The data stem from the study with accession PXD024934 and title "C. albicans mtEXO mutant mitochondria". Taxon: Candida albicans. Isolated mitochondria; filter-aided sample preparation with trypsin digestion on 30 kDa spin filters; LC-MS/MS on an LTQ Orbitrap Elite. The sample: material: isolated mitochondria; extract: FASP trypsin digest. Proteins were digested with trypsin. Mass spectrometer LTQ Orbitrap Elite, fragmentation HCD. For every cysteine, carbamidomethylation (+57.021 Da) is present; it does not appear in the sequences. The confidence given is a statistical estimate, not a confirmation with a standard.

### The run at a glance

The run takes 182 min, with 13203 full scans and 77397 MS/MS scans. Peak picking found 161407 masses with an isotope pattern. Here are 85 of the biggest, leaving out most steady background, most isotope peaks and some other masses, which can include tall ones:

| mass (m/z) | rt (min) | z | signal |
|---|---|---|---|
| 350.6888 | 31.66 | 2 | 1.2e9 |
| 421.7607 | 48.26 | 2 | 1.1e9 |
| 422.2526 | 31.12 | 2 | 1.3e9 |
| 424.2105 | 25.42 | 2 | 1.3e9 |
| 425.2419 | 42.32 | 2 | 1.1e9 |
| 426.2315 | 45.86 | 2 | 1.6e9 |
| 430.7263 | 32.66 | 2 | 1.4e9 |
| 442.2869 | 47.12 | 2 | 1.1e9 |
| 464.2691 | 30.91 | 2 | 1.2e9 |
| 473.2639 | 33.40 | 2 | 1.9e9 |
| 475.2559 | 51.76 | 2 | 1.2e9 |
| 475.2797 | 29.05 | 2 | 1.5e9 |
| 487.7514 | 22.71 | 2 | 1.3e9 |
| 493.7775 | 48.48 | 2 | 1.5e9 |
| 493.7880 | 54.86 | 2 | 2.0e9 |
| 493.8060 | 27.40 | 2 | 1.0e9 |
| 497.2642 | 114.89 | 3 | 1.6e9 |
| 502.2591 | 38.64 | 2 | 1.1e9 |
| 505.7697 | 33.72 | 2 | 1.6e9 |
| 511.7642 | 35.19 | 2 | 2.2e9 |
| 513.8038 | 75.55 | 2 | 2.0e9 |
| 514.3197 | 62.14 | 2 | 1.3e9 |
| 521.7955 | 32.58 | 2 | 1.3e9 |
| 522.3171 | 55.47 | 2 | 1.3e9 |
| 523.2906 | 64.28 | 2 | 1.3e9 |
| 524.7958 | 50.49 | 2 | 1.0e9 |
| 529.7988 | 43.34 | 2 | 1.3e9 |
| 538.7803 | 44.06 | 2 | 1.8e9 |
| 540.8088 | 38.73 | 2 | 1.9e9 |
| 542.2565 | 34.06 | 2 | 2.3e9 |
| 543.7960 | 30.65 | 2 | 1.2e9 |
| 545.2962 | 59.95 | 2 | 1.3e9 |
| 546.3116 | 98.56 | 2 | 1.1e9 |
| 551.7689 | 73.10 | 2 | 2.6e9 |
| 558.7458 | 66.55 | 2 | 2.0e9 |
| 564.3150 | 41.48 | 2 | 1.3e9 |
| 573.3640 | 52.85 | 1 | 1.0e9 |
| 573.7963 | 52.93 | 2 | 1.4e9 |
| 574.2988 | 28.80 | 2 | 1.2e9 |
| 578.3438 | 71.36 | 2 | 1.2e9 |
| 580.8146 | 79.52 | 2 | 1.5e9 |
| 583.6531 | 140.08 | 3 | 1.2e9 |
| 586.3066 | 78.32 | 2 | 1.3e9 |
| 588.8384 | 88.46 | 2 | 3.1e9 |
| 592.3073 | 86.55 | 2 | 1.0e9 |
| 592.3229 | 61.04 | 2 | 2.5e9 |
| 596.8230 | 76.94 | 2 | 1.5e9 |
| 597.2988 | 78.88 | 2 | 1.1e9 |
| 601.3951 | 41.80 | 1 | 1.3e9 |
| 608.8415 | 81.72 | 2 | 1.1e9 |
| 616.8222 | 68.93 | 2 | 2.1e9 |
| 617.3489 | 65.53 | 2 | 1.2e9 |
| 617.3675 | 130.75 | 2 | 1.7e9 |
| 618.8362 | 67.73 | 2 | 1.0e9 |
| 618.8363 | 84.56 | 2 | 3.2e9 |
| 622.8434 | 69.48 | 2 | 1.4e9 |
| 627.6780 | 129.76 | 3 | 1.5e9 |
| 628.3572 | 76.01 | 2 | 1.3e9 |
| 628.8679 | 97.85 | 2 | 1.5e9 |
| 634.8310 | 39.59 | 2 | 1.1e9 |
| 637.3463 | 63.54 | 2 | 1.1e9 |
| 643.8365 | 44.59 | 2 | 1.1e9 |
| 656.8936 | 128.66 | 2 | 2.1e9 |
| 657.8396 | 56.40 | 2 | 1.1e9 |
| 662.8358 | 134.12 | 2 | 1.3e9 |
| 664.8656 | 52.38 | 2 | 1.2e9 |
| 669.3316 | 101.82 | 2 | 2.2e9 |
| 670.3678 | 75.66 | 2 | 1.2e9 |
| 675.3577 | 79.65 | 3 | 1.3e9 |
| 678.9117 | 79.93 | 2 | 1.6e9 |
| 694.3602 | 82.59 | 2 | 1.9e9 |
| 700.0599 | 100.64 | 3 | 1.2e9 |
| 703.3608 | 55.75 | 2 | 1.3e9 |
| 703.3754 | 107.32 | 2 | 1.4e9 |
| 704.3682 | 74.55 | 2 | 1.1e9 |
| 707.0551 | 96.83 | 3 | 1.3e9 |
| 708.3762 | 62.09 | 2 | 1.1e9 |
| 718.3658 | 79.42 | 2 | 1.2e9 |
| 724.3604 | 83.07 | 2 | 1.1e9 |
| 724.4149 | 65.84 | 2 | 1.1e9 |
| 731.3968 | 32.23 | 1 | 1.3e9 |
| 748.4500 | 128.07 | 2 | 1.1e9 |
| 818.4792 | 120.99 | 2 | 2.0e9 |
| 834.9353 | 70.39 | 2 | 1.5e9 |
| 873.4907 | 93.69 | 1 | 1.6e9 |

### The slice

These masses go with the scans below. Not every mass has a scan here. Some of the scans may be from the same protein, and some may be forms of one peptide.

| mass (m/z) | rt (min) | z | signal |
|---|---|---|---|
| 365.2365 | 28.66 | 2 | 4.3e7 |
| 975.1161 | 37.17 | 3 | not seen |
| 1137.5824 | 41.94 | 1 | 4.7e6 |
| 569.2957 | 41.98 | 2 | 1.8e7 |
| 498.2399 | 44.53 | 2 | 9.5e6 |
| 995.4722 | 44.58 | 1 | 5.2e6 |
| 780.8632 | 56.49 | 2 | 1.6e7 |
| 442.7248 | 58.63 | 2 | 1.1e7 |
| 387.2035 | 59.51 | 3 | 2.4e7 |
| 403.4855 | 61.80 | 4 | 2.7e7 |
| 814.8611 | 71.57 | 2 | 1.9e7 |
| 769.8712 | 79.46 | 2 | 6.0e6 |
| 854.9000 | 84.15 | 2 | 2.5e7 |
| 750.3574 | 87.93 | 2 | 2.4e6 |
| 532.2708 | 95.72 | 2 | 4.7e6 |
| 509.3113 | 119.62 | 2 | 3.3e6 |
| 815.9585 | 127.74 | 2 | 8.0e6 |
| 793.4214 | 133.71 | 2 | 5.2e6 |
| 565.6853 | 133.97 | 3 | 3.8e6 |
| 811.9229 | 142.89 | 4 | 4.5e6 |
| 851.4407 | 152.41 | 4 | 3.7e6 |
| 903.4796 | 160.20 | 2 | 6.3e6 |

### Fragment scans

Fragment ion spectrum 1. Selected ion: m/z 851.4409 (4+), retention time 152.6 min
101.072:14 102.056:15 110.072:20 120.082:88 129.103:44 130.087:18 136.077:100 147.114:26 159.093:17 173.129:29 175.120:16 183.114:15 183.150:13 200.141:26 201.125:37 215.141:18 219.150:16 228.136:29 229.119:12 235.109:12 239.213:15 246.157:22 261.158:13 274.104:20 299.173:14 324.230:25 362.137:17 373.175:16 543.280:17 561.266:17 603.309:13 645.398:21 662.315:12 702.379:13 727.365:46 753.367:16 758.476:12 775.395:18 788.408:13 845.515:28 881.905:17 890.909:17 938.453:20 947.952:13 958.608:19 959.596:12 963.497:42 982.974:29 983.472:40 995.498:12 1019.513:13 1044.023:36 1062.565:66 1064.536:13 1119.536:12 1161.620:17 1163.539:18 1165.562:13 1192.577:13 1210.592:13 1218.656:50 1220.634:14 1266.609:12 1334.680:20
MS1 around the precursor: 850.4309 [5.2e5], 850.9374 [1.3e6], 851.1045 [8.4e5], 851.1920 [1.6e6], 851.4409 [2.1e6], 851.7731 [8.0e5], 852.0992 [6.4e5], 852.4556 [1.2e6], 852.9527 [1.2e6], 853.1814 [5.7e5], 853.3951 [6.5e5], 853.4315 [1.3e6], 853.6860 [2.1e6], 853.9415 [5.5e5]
Top candidate: TSSTTTHINPHDSLSGGSLAYESVLSIANTLVK selected as M+2
Probability: 0.50
Close rivals: TSSTTTHIN(deam)PHDSLSGGSLAYESVLSIANTLVK selected as M+1 (0.10)
From: Vacuolar protein sorting-associated protein 35 (VPS35, Q59T42), if the peptide is right
Peak identities (best match): 147.11 -> y1, 645.40 -> y6, 758.48 -> y7, 845.52 -> y8, 958.61 -> y9, 890.91 -> b18++, 982.97 -> b20++, 129.10 -> y1-H2O, 130.09 -> y1-NH3, 1220.63 -> y24-H2O++, 881.91 -> b18-H2O++, 938.45 -> b19-H2O++, 1163.54 -> b23-H2O++, 299.17 -> internal-IAN, 102.06 -> immonium E, 110.07 -> immonium H, 136.08 -> immonium Y, 983.47 -> b20++ M+1

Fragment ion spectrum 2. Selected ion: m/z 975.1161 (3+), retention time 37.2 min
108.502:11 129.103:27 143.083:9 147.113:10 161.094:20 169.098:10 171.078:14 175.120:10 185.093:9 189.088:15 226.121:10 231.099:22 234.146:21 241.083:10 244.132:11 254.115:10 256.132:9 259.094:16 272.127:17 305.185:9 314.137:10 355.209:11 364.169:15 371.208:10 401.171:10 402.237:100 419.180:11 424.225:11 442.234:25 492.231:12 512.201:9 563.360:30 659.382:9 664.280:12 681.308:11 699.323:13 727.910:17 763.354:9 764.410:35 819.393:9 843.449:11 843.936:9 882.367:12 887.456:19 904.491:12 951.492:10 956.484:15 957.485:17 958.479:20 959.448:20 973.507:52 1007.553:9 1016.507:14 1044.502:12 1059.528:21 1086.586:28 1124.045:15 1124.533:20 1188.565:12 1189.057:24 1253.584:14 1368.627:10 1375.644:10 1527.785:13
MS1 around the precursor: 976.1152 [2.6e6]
Top candidate: TSTEEEESEESGTPTDKPSATAGTVPASK
Probability: 0.99
From: Phospholipase (PLD1, A0A1D8PF62)
Peak identities: 147.11 -> y1, 234.15 -> y2, 305.19 -> y3, 402.24 -> y4, 659.38 -> y7, 1086.59 -> y12, 764.41 -> y16++, 843.45 -> y18++, 951.49 -> y20++, 1059.53 -> y22++, 1124.05 -> y23++, 1188.57 -> y24++, 189.09 -> b2, 419.18 -> b4, 129.10 -> y1-H2O, 171.08 -> b2-H2O, 272.13 -> b3-H2O, 401.17 -> b4-H2O, 161.09 -> a2, 226.12 -> internal-ATA-H2O, 244.13 -> internal-ATA, 256.13 -> internal-GTP, 314.14 -> internal-PTD, 442.23 -> internal-PTDK, 1189.06 -> y24++ M+1

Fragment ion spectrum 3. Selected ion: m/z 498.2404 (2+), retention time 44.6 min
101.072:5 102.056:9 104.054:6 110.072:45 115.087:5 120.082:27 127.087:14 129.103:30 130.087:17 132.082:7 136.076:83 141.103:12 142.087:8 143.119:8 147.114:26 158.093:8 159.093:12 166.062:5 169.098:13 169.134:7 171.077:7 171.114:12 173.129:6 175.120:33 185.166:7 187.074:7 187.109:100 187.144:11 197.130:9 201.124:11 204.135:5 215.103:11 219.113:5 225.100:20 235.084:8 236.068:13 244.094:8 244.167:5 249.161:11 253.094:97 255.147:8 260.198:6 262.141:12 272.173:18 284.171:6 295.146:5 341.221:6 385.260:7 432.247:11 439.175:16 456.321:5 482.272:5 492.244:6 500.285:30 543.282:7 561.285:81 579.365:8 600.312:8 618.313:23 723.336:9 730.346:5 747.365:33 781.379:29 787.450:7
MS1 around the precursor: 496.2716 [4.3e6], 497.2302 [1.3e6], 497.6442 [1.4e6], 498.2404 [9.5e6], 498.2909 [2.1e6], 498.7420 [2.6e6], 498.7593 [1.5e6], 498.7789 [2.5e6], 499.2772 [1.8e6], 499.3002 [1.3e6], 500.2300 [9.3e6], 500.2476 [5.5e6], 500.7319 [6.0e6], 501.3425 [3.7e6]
Top candidate: DVYGEGLDK
Probability: 0.99
From: Phospholipase (PLD1, A0A1D8PF62)
Peak identities: 147.11 -> y1, 262.14 -> y2, 432.25 -> y4, 561.29 -> y5, 618.31 -> y6, 781.38 -> y7, 215.10 -> b2, 129.10 -> y1-H2O, 130.09 -> y1-NH3, 543.28 -> y5-H2O, 187.11 -> a2, 244.09 -> internal-GEG, 102.06 -> immonium E, 136.08 -> immonium Y

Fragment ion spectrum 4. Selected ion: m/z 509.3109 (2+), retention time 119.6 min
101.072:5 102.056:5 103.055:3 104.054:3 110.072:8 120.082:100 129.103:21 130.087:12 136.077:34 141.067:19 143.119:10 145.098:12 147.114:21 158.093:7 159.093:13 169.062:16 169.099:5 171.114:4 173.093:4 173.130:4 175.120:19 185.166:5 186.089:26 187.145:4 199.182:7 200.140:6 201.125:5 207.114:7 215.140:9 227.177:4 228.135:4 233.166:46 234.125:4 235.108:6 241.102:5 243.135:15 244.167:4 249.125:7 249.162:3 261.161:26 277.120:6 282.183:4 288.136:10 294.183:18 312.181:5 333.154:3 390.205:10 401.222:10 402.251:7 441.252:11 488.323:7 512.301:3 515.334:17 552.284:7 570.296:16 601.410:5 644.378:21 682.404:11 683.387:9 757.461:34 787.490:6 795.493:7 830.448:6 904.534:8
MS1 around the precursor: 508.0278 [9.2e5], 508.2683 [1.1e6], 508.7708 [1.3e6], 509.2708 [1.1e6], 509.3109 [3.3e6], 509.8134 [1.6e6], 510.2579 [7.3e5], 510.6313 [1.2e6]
Top candidate: LFLEILNR
Probability: 0.99
From: Vacuolar protein sorting-associated protein 35 (VPS35, Q59T42)
Peak identities: 175.12 -> y1, 402.25 -> y3, 515.33 -> y4, 644.38 -> y5, 757.46 -> y6, 904.53 -> y7, 261.16 -> b2, 158.09 -> y1-NH3, 233.17 -> a2, 390.21 -> internal-FLE, 102.06 -> immonium E, 120.08 -> immonium F

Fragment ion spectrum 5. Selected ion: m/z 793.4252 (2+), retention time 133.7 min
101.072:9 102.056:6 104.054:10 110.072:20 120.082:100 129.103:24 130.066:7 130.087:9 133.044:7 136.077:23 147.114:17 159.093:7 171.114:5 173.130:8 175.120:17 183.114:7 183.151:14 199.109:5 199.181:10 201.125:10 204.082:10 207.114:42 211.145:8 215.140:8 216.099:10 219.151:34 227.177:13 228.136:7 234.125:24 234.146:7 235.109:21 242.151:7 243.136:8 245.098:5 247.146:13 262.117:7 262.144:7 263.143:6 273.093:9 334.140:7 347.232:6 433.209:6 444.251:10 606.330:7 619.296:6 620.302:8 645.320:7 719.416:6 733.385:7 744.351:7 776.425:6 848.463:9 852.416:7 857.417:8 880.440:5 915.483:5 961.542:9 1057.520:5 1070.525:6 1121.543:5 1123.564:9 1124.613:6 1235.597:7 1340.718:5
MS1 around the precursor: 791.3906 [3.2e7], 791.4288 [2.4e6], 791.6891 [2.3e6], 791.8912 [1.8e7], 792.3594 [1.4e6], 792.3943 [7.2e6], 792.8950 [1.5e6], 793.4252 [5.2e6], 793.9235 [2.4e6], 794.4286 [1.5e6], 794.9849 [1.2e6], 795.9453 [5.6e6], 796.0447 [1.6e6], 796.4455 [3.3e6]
Top candidate: FVNTYLELMQLSK
Probability: 0.99
From: Ubiquitin-like domain-containing protein (CAALFM_C501890WA, A0A1D8PNB1)
Peak identities: 147.11 -> y1, 234.15 -> y2, 347.23 -> y3, 606.33 -> y5, 719.42 -> y6, 848.46 -> y7, 961.54 -> y8, 1124.61 -> y9, 247.15 -> b2, 129.10 -> y1-H2O, 130.09 -> y1-NH3, 219.15 -> a2, 101.07 -> immonium Q, 102.06 -> immonium E, 104.05 -> immonium M, 120.08 -> immonium F, 136.08 -> immonium Y

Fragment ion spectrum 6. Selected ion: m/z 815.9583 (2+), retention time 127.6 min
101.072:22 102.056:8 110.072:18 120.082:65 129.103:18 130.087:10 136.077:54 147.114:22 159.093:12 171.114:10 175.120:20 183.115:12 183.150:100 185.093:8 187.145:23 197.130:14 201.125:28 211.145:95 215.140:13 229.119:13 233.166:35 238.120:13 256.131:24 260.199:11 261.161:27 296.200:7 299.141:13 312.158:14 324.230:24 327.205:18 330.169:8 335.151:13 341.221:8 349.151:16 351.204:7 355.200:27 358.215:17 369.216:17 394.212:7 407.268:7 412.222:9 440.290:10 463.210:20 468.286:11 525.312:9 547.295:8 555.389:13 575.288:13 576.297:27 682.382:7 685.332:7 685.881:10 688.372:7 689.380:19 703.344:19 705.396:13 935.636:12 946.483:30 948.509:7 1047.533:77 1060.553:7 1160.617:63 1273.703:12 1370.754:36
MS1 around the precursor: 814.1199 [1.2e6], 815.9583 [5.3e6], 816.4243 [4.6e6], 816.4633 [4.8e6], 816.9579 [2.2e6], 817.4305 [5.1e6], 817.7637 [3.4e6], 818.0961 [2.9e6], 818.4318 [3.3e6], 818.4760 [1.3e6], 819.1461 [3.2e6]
Top candidate: IFPIITEQIIQCR
Probability: 0.99
From: Vacuolar protein sorting-associated protein 35 (VPS35, Q59T42)
Peak identities: 175.12 -> y1, 335.15 -> y2, 463.21 -> y3, 576.30 -> y4, 689.38 -> y5, 946.48 -> y7, 1047.53 -> y8, 1160.62 -> y9, 1273.70 -> y10, 1370.75 -> y11, 685.88 -> y11++, 261.16 -> b2, 358.22 -> b3, 233.17 -> a2, 324.23 -> internal-PII, 682.38 -> internal-PIITEQ, 101.07 -> immonium Q, 102.06 -> immonium E, 120.08 -> immonium F

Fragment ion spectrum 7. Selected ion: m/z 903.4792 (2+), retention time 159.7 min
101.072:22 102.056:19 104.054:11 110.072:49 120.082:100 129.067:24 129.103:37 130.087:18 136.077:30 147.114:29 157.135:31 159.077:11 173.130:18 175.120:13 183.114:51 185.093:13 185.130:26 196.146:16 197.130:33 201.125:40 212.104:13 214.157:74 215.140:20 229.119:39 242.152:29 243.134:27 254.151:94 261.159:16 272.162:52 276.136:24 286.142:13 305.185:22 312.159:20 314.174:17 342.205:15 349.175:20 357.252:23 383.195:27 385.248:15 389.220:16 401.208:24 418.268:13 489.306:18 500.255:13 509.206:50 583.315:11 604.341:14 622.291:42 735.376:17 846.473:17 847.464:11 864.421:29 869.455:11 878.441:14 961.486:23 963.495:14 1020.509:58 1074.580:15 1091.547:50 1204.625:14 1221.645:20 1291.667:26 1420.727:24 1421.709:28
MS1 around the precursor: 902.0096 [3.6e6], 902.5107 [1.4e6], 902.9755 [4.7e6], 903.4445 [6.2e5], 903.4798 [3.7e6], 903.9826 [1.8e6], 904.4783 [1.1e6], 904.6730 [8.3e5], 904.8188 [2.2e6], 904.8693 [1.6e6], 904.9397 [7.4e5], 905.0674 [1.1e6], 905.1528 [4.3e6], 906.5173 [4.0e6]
Top candidate: no confident match

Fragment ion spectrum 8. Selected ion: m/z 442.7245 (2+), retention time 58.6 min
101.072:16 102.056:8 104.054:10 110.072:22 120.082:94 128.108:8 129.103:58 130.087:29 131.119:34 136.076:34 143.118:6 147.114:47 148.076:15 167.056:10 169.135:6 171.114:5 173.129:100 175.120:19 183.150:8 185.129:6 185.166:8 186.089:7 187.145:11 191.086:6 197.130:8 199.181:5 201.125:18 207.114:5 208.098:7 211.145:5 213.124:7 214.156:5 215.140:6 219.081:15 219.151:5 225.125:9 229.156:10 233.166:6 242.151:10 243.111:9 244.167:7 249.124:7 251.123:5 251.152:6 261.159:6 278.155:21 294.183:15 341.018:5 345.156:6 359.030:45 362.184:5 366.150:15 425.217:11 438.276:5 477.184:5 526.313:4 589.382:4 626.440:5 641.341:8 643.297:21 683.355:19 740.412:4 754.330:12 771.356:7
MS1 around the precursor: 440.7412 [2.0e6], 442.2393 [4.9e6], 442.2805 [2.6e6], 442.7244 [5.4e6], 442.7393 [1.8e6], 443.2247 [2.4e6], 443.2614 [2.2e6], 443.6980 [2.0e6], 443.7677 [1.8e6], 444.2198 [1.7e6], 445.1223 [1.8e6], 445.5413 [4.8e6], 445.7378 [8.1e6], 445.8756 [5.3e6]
Top candidate: LQSMFMK
Probability: 0.99
From: Phospholipase (PLD1, A0A1D8PF62)
Peak identities: 147.11 -> y1, 278.16 -> y2, 643.30 -> y5, 771.36 -> y6, 242.15 -> b2, 129.10 -> y1-H2O, 130.09 -> y1-NH3, 754.33 -> y6-NH3, 225.13 -> b2-NH3, 214.16 -> a2, 366.15 -> internal-SMF, 101.07 -> immonium Q, 104.05 -> immonium M, 120.08 -> immonium F

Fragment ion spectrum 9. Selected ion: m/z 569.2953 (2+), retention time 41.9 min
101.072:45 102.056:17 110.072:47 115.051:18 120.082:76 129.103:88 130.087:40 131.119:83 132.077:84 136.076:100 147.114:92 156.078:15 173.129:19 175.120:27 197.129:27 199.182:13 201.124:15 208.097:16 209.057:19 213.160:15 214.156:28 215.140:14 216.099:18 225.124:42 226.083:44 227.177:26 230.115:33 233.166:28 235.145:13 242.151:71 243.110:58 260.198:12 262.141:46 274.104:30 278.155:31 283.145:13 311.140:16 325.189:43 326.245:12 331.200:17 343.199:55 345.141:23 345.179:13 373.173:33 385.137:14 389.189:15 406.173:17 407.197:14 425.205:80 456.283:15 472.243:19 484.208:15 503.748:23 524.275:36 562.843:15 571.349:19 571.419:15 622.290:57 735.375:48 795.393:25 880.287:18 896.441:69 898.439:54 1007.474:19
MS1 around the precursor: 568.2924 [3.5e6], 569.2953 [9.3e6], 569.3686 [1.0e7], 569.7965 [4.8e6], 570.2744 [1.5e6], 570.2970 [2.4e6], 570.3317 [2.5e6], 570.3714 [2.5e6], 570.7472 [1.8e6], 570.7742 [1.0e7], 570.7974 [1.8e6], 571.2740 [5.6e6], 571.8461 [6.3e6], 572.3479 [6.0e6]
Top candidate: IQTGDVVYDK
Probability: 0.99
From: Phospholipase (PLD1, A0A1D8PF62)
Peak identities: 147.11 -> y1, 262.14 -> y2, 425.21 -> y3, 524.28 -> y4, 795.39 -> y7, 896.44 -> y8, 242.15 -> b2, 343.20 -> b3, 129.10 -> y1-H2O, 130.09 -> y1-NH3, 407.20 -> y3-H2O, 1007.47 -> y9-NH3, 503.75 -> y9-H2O++, 225.12 -> b2-NH3, 325.19 -> b3-H2O, 214.16 -> a2, 274.10 -> internal-TGD, 373.17 -> internal-TGDV, 101.07 -> immonium Q, 136.08 -> immonium Y

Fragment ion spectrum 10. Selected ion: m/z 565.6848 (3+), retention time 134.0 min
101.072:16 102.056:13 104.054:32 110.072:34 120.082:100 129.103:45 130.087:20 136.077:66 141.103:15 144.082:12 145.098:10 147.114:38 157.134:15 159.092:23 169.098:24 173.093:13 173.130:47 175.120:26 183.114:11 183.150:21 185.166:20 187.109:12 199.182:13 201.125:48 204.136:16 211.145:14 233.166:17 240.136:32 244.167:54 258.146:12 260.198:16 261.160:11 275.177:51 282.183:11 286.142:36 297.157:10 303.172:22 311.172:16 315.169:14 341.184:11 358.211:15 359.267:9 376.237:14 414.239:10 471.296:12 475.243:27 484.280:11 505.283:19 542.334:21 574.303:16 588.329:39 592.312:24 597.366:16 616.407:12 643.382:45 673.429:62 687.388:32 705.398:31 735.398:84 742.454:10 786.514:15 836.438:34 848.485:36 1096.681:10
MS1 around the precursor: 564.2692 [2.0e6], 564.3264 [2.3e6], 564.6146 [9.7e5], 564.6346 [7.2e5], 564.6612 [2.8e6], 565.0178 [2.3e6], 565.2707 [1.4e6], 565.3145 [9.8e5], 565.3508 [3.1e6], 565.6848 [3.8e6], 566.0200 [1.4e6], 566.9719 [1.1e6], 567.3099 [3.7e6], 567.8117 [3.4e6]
Top candidate: none found

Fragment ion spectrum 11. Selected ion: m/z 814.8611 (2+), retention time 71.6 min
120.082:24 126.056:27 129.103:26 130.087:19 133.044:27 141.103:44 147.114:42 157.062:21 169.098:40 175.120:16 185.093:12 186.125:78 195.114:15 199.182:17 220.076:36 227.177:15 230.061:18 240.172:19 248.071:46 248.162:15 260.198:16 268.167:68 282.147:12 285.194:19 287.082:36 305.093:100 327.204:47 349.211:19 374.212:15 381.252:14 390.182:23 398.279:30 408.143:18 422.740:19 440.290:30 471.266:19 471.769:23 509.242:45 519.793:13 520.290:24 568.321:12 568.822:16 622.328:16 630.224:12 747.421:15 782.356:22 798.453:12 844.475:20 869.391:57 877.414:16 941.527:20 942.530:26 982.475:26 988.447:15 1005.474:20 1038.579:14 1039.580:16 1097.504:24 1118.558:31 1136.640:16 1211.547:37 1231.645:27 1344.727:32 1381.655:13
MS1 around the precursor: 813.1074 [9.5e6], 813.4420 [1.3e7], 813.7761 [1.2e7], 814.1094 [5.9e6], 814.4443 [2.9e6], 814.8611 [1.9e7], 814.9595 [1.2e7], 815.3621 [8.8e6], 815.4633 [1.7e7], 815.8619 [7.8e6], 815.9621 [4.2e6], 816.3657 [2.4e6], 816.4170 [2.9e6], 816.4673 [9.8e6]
Top candidate: CSGLNDLSCICTTK
Probability: 0.99
From: Covalently-linked cell wall protein 14 (SSR1, Q5AFN8)
Peak identities: 147.11 -> y1, 248.16 -> y2, 349.21 -> y3, 509.24 -> y4, 622.33 -> y5, 782.36 -> y6, 869.39 -> y7, 982.48 -> y8, 1097.50 -> y9, 1211.55 -> y10, 1381.66 -> y12, 248.07 -> b2, 305.09 -> b3, 129.10 -> y1-H2O, 130.09 -> y1-NH3, 230.06 -> b2-H2O, 287.08 -> b3-H2O, 630.22 -> b6-NH3, 133.04 -> a1, 220.08 -> a2

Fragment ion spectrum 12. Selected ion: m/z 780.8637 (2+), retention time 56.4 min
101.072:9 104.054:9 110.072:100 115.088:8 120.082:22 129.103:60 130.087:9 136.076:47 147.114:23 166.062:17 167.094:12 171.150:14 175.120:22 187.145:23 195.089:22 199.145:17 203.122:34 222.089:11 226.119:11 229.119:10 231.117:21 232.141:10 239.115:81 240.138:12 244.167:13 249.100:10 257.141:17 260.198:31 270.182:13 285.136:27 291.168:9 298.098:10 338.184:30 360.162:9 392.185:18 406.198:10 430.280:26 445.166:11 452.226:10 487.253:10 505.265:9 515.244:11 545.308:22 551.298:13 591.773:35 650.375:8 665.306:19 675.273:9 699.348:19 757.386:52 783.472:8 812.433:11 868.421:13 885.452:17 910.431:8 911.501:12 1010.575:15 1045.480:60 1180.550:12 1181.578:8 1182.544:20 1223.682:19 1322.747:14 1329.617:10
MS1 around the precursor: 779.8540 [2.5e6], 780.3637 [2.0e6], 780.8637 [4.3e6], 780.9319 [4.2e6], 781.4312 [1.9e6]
Top candidate: MVFHCQPDDVVGR selected as M+1
Probability: 0.99
From: Phospholipase (PLD1, A0A1D8PF62)
Peak identities: 175.12 -> y1, 232.14 -> y2, 430.28 -> y4, 545.31 -> y5, 757.39 -> y7, 885.45 -> y8, 1045.48 -> y9, 1182.54 -> y10, 591.77 -> y10++, 1329.62 -> y11, 665.31 -> y11++, 231.12 -> b2, 515.24 -> b4, 675.27 -> b5, 868.42 -> y8-NH3, 203.12 -> a2, 487.25 -> a4, 445.17 -> internal-FHC, 101.07 -> immonium Q, 104.05 -> immonium M, 110.07 -> immonium H, 120.08 -> immonium F

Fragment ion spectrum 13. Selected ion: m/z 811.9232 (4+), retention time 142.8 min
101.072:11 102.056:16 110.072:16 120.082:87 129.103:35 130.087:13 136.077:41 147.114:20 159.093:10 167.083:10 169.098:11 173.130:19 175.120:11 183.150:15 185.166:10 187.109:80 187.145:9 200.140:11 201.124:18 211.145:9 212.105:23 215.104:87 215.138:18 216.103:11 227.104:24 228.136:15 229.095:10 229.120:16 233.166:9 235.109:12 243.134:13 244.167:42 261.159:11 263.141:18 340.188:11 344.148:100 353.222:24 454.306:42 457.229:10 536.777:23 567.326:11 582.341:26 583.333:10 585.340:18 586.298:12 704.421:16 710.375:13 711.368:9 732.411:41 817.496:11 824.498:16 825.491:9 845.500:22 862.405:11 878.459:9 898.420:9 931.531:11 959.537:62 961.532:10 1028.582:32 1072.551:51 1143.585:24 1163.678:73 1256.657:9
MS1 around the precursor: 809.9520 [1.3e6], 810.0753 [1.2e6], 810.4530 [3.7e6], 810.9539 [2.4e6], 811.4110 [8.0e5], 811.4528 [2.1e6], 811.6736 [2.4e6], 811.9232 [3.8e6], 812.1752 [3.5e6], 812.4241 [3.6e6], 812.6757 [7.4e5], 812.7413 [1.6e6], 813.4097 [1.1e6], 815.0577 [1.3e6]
Top candidate: not identified

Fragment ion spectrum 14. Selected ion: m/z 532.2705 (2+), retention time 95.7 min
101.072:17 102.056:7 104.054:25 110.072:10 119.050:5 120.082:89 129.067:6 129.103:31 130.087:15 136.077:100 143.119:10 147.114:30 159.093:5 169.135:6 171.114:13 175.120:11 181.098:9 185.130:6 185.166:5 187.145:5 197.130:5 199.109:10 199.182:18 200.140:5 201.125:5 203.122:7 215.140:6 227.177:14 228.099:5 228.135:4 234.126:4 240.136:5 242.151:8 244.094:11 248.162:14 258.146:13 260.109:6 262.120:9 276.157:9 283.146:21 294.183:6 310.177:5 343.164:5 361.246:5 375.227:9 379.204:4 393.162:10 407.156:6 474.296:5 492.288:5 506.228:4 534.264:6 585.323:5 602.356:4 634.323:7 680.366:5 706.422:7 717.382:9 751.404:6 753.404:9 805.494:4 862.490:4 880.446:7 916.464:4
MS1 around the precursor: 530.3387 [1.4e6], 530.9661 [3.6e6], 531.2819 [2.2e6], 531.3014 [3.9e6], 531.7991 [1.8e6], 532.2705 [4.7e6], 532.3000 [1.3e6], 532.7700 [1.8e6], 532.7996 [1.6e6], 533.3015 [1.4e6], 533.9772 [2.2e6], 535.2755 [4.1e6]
Top candidate: FYNFMITK
Probability: 0.99
From: Ribonuclease P (RPM2, A0A1D8PDF0)
Peak identities: 147.11 -> y1, 248.16 -> y2, 361.25 -> y3, 492.29 -> y4, 753.40 -> y6, 916.46 -> y7, 129.10 -> y1-H2O, 130.09 -> y1-NH3, 283.15 -> a2, 187.15 -> internal-IT-CO, 197.13 -> internal-IT-H2O, 215.14 -> internal-IT, 234.13 -> internal-NF-CO, 262.12 -> internal-NF, 393.16 -> internal-NFM, 104.05 -> immonium M, 120.08 -> immonium F, 136.08 -> immonium Y

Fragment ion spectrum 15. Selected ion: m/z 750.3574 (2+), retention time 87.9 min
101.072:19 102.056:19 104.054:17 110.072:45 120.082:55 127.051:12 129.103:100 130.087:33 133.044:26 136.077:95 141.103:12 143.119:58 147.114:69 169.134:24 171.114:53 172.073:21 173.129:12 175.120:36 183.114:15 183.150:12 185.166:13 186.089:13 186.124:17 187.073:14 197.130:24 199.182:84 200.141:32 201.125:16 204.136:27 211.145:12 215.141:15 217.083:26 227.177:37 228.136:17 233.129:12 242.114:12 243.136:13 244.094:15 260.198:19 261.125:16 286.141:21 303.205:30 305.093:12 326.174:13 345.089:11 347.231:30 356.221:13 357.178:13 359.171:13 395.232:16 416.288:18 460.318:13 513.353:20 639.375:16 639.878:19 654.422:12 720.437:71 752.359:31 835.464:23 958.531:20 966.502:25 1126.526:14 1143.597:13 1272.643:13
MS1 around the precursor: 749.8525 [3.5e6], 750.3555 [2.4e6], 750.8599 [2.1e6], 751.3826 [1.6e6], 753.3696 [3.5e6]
Top candidate: VADSCMDPYLSLK selected as M+1
Probability: 0.99
From: Vacuolar protein sorting-associated protein 35 (VPS35, Q59T42)
Peak identities: 147.11 -> y1, 260.20 -> y2, 347.23 -> y3, 460.32 -> y4, 720.44 -> y6, 835.46 -> y7, 966.50 -> y8, 1126.53 -> y9, 171.11 -> b2, 286.14 -> b3, 129.10 -> y1-H2O, 130.09 -> y1-NH3, 143.12 -> a2, 104.05 -> immonium M, 133.04 -> immonium C(cam), 136.08 -> immonium Y

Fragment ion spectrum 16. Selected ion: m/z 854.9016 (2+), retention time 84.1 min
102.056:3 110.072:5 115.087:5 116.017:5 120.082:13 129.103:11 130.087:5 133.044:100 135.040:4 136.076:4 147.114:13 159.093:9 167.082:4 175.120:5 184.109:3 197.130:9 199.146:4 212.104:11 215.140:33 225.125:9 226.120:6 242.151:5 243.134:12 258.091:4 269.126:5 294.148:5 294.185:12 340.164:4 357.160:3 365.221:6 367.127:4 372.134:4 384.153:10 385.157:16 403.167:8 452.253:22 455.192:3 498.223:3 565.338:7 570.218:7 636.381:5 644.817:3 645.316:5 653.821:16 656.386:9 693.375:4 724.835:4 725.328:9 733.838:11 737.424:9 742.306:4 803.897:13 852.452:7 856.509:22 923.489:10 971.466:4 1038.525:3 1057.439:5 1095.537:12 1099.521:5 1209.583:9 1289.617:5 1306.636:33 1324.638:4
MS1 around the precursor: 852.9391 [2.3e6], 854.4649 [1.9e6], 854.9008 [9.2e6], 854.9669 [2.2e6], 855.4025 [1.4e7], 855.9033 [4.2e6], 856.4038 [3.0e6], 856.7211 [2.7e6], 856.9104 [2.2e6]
Top candidate: EICPNGDADTAISAFK
Probability: 0.99
From: Covalently-linked cell wall protein 14 (SSR1, Q5AFN8)
Peak identities: 147.11 -> y1, 294.19 -> y2, 365.22 -> y3, 452.25 -> y4, 565.34 -> y5, 636.38 -> y6, 737.42 -> y7, 852.45 -> y8, 923.49 -> y9, 1038.53 -> y10, 1095.54 -> y11, 1209.58 -> y12, 1306.64 -> y13, 653.82 -> y13++, 733.84 -> y14++, 243.13 -> b2, 403.17 -> b3, 129.10 -> y1-H2O, 130.09 -> y1-NH3, 1289.62 -> y13-NH3, 644.82 -> y13-H2O++, 724.84 -> y14-H2O++, 725.33 -> y14-NH3++, 225.13 -> b2-H2O, 385.16 -> b3-H2O, 102.06 -> a1, 215.14 -> a2, 184.11 -> internal-PN-CO, 212.10 -> internal-PN, 258.09 -> internal-CP, 269.13 -> internal-PNG, 372.13 -> internal-CPN, 384.15 -> internal-PNGD, 455.19 -> internal-PNGDA, 570.22 -> internal-PNGDAD, 120.08 -> immonium F, 133.04 -> immonium C(cam)

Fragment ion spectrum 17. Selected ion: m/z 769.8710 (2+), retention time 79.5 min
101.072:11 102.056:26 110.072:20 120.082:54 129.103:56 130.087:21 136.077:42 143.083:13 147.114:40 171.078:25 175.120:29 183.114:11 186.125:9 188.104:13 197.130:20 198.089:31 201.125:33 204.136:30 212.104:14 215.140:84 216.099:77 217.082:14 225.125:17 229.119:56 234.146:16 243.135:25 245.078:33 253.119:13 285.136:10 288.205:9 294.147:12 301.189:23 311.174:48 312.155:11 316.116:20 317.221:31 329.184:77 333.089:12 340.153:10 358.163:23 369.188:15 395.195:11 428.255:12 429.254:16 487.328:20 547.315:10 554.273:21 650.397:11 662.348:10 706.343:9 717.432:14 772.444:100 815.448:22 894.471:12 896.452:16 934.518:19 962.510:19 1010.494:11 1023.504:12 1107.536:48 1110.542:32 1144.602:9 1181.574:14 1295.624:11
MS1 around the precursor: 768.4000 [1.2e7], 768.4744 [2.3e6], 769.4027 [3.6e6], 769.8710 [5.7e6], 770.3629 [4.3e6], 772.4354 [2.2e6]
Top candidate: IDEASEDEYGLLGK
Probability: 0.99
From: Phospholipase (PLD1, A0A1D8PF62)
Peak identities: 147.11 -> y1, 204.14 -> y2, 317.22 -> y3, 487.33 -> y5, 650.40 -> y6, 894.47 -> y8, 1023.50 -> y9, 1110.54 -> y10, 1181.57 -> y11, 229.12 -> b2, 358.16 -> b3, 129.10 -> y1-H2O, 130.09 -> y1-NH3, 186.13 -> y2-H2O, 340.15 -> b3-H2O, 201.13 -> a2, 316.12 -> internal-DEA, 102.06 -> immonium E, 136.08 -> immonium Y

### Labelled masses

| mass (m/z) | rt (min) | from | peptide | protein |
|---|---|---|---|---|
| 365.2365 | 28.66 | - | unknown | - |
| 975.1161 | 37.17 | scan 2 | TSTEEEESEESGTPTDKPSATAGTVPASK | PLD1 |
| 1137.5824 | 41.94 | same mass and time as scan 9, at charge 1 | IQTGDVVYDK | PLD1 |
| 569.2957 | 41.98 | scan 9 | IQTGDVVYDK | PLD1 |
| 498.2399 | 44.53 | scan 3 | DVYGEGLDK | PLD1 |
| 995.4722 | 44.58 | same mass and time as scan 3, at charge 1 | DVYGEGLDK | PLD1 |
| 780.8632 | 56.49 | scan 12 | MVFHCQPDDVVGR selected as M+1 | PLD1 |
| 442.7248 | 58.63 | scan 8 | LQSMFMK | PLD1 |
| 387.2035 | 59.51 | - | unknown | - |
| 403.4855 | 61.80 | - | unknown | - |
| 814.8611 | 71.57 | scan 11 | CSGLNDLSCICTTK | SSR1 |
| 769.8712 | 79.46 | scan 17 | IDEASEDEYGLLGK | PLD1 |
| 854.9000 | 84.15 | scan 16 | EICPNGDADTAISAFK | SSR1 |
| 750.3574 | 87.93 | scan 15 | VADSCMDPYLSLK selected as M+1 | VPS35 |
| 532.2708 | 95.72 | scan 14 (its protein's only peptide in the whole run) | FYNFMITK | RPM2 (rests on one peptide) |
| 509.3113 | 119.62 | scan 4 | LFLEILNR | VPS35 |
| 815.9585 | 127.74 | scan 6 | IFPIITEQIIQCR | VPS35 |
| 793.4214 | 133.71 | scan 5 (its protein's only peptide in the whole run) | FVNTYLELMQLSK | Ubiquitin-like domain-containing protein (A0A1D8PNB1) (rests on one peptide) |
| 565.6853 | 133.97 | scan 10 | unknown | - |
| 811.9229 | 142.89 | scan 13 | unknown | - |
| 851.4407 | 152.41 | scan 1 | TSSTTTHINPHDSLSGGSLAYESVLSIANTLVK selected as M+2 (uncertain) | VPS35, if the peptide is right |
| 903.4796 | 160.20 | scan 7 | unknown | - |

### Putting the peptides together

- Scans 2, 3, 8, 9, 12 and 17: 6 peptides of Phospholipase (PLD1, A0A1D8PF62). These scans cover residues 1265-1273, 1475-1487, 1497-1503, 1542-1555, 1614-1642 and 1656-1665 of its 1710 residues.
- Scans 4, 6 and 15: 3 peptides of Vacuolar protein sorting-associated protein 35 (VPS35, Q59T42). These scans cover residues 266-278 and 841-861 of its 944 residues. Scan 1 may belong here too.
- Scans 11 and 16: 2 peptides of Covalently-linked cell wall protein 14 (SSR1, Q5AFN8). These scans cover residues 41-54 and 64-79 of its 234 residues.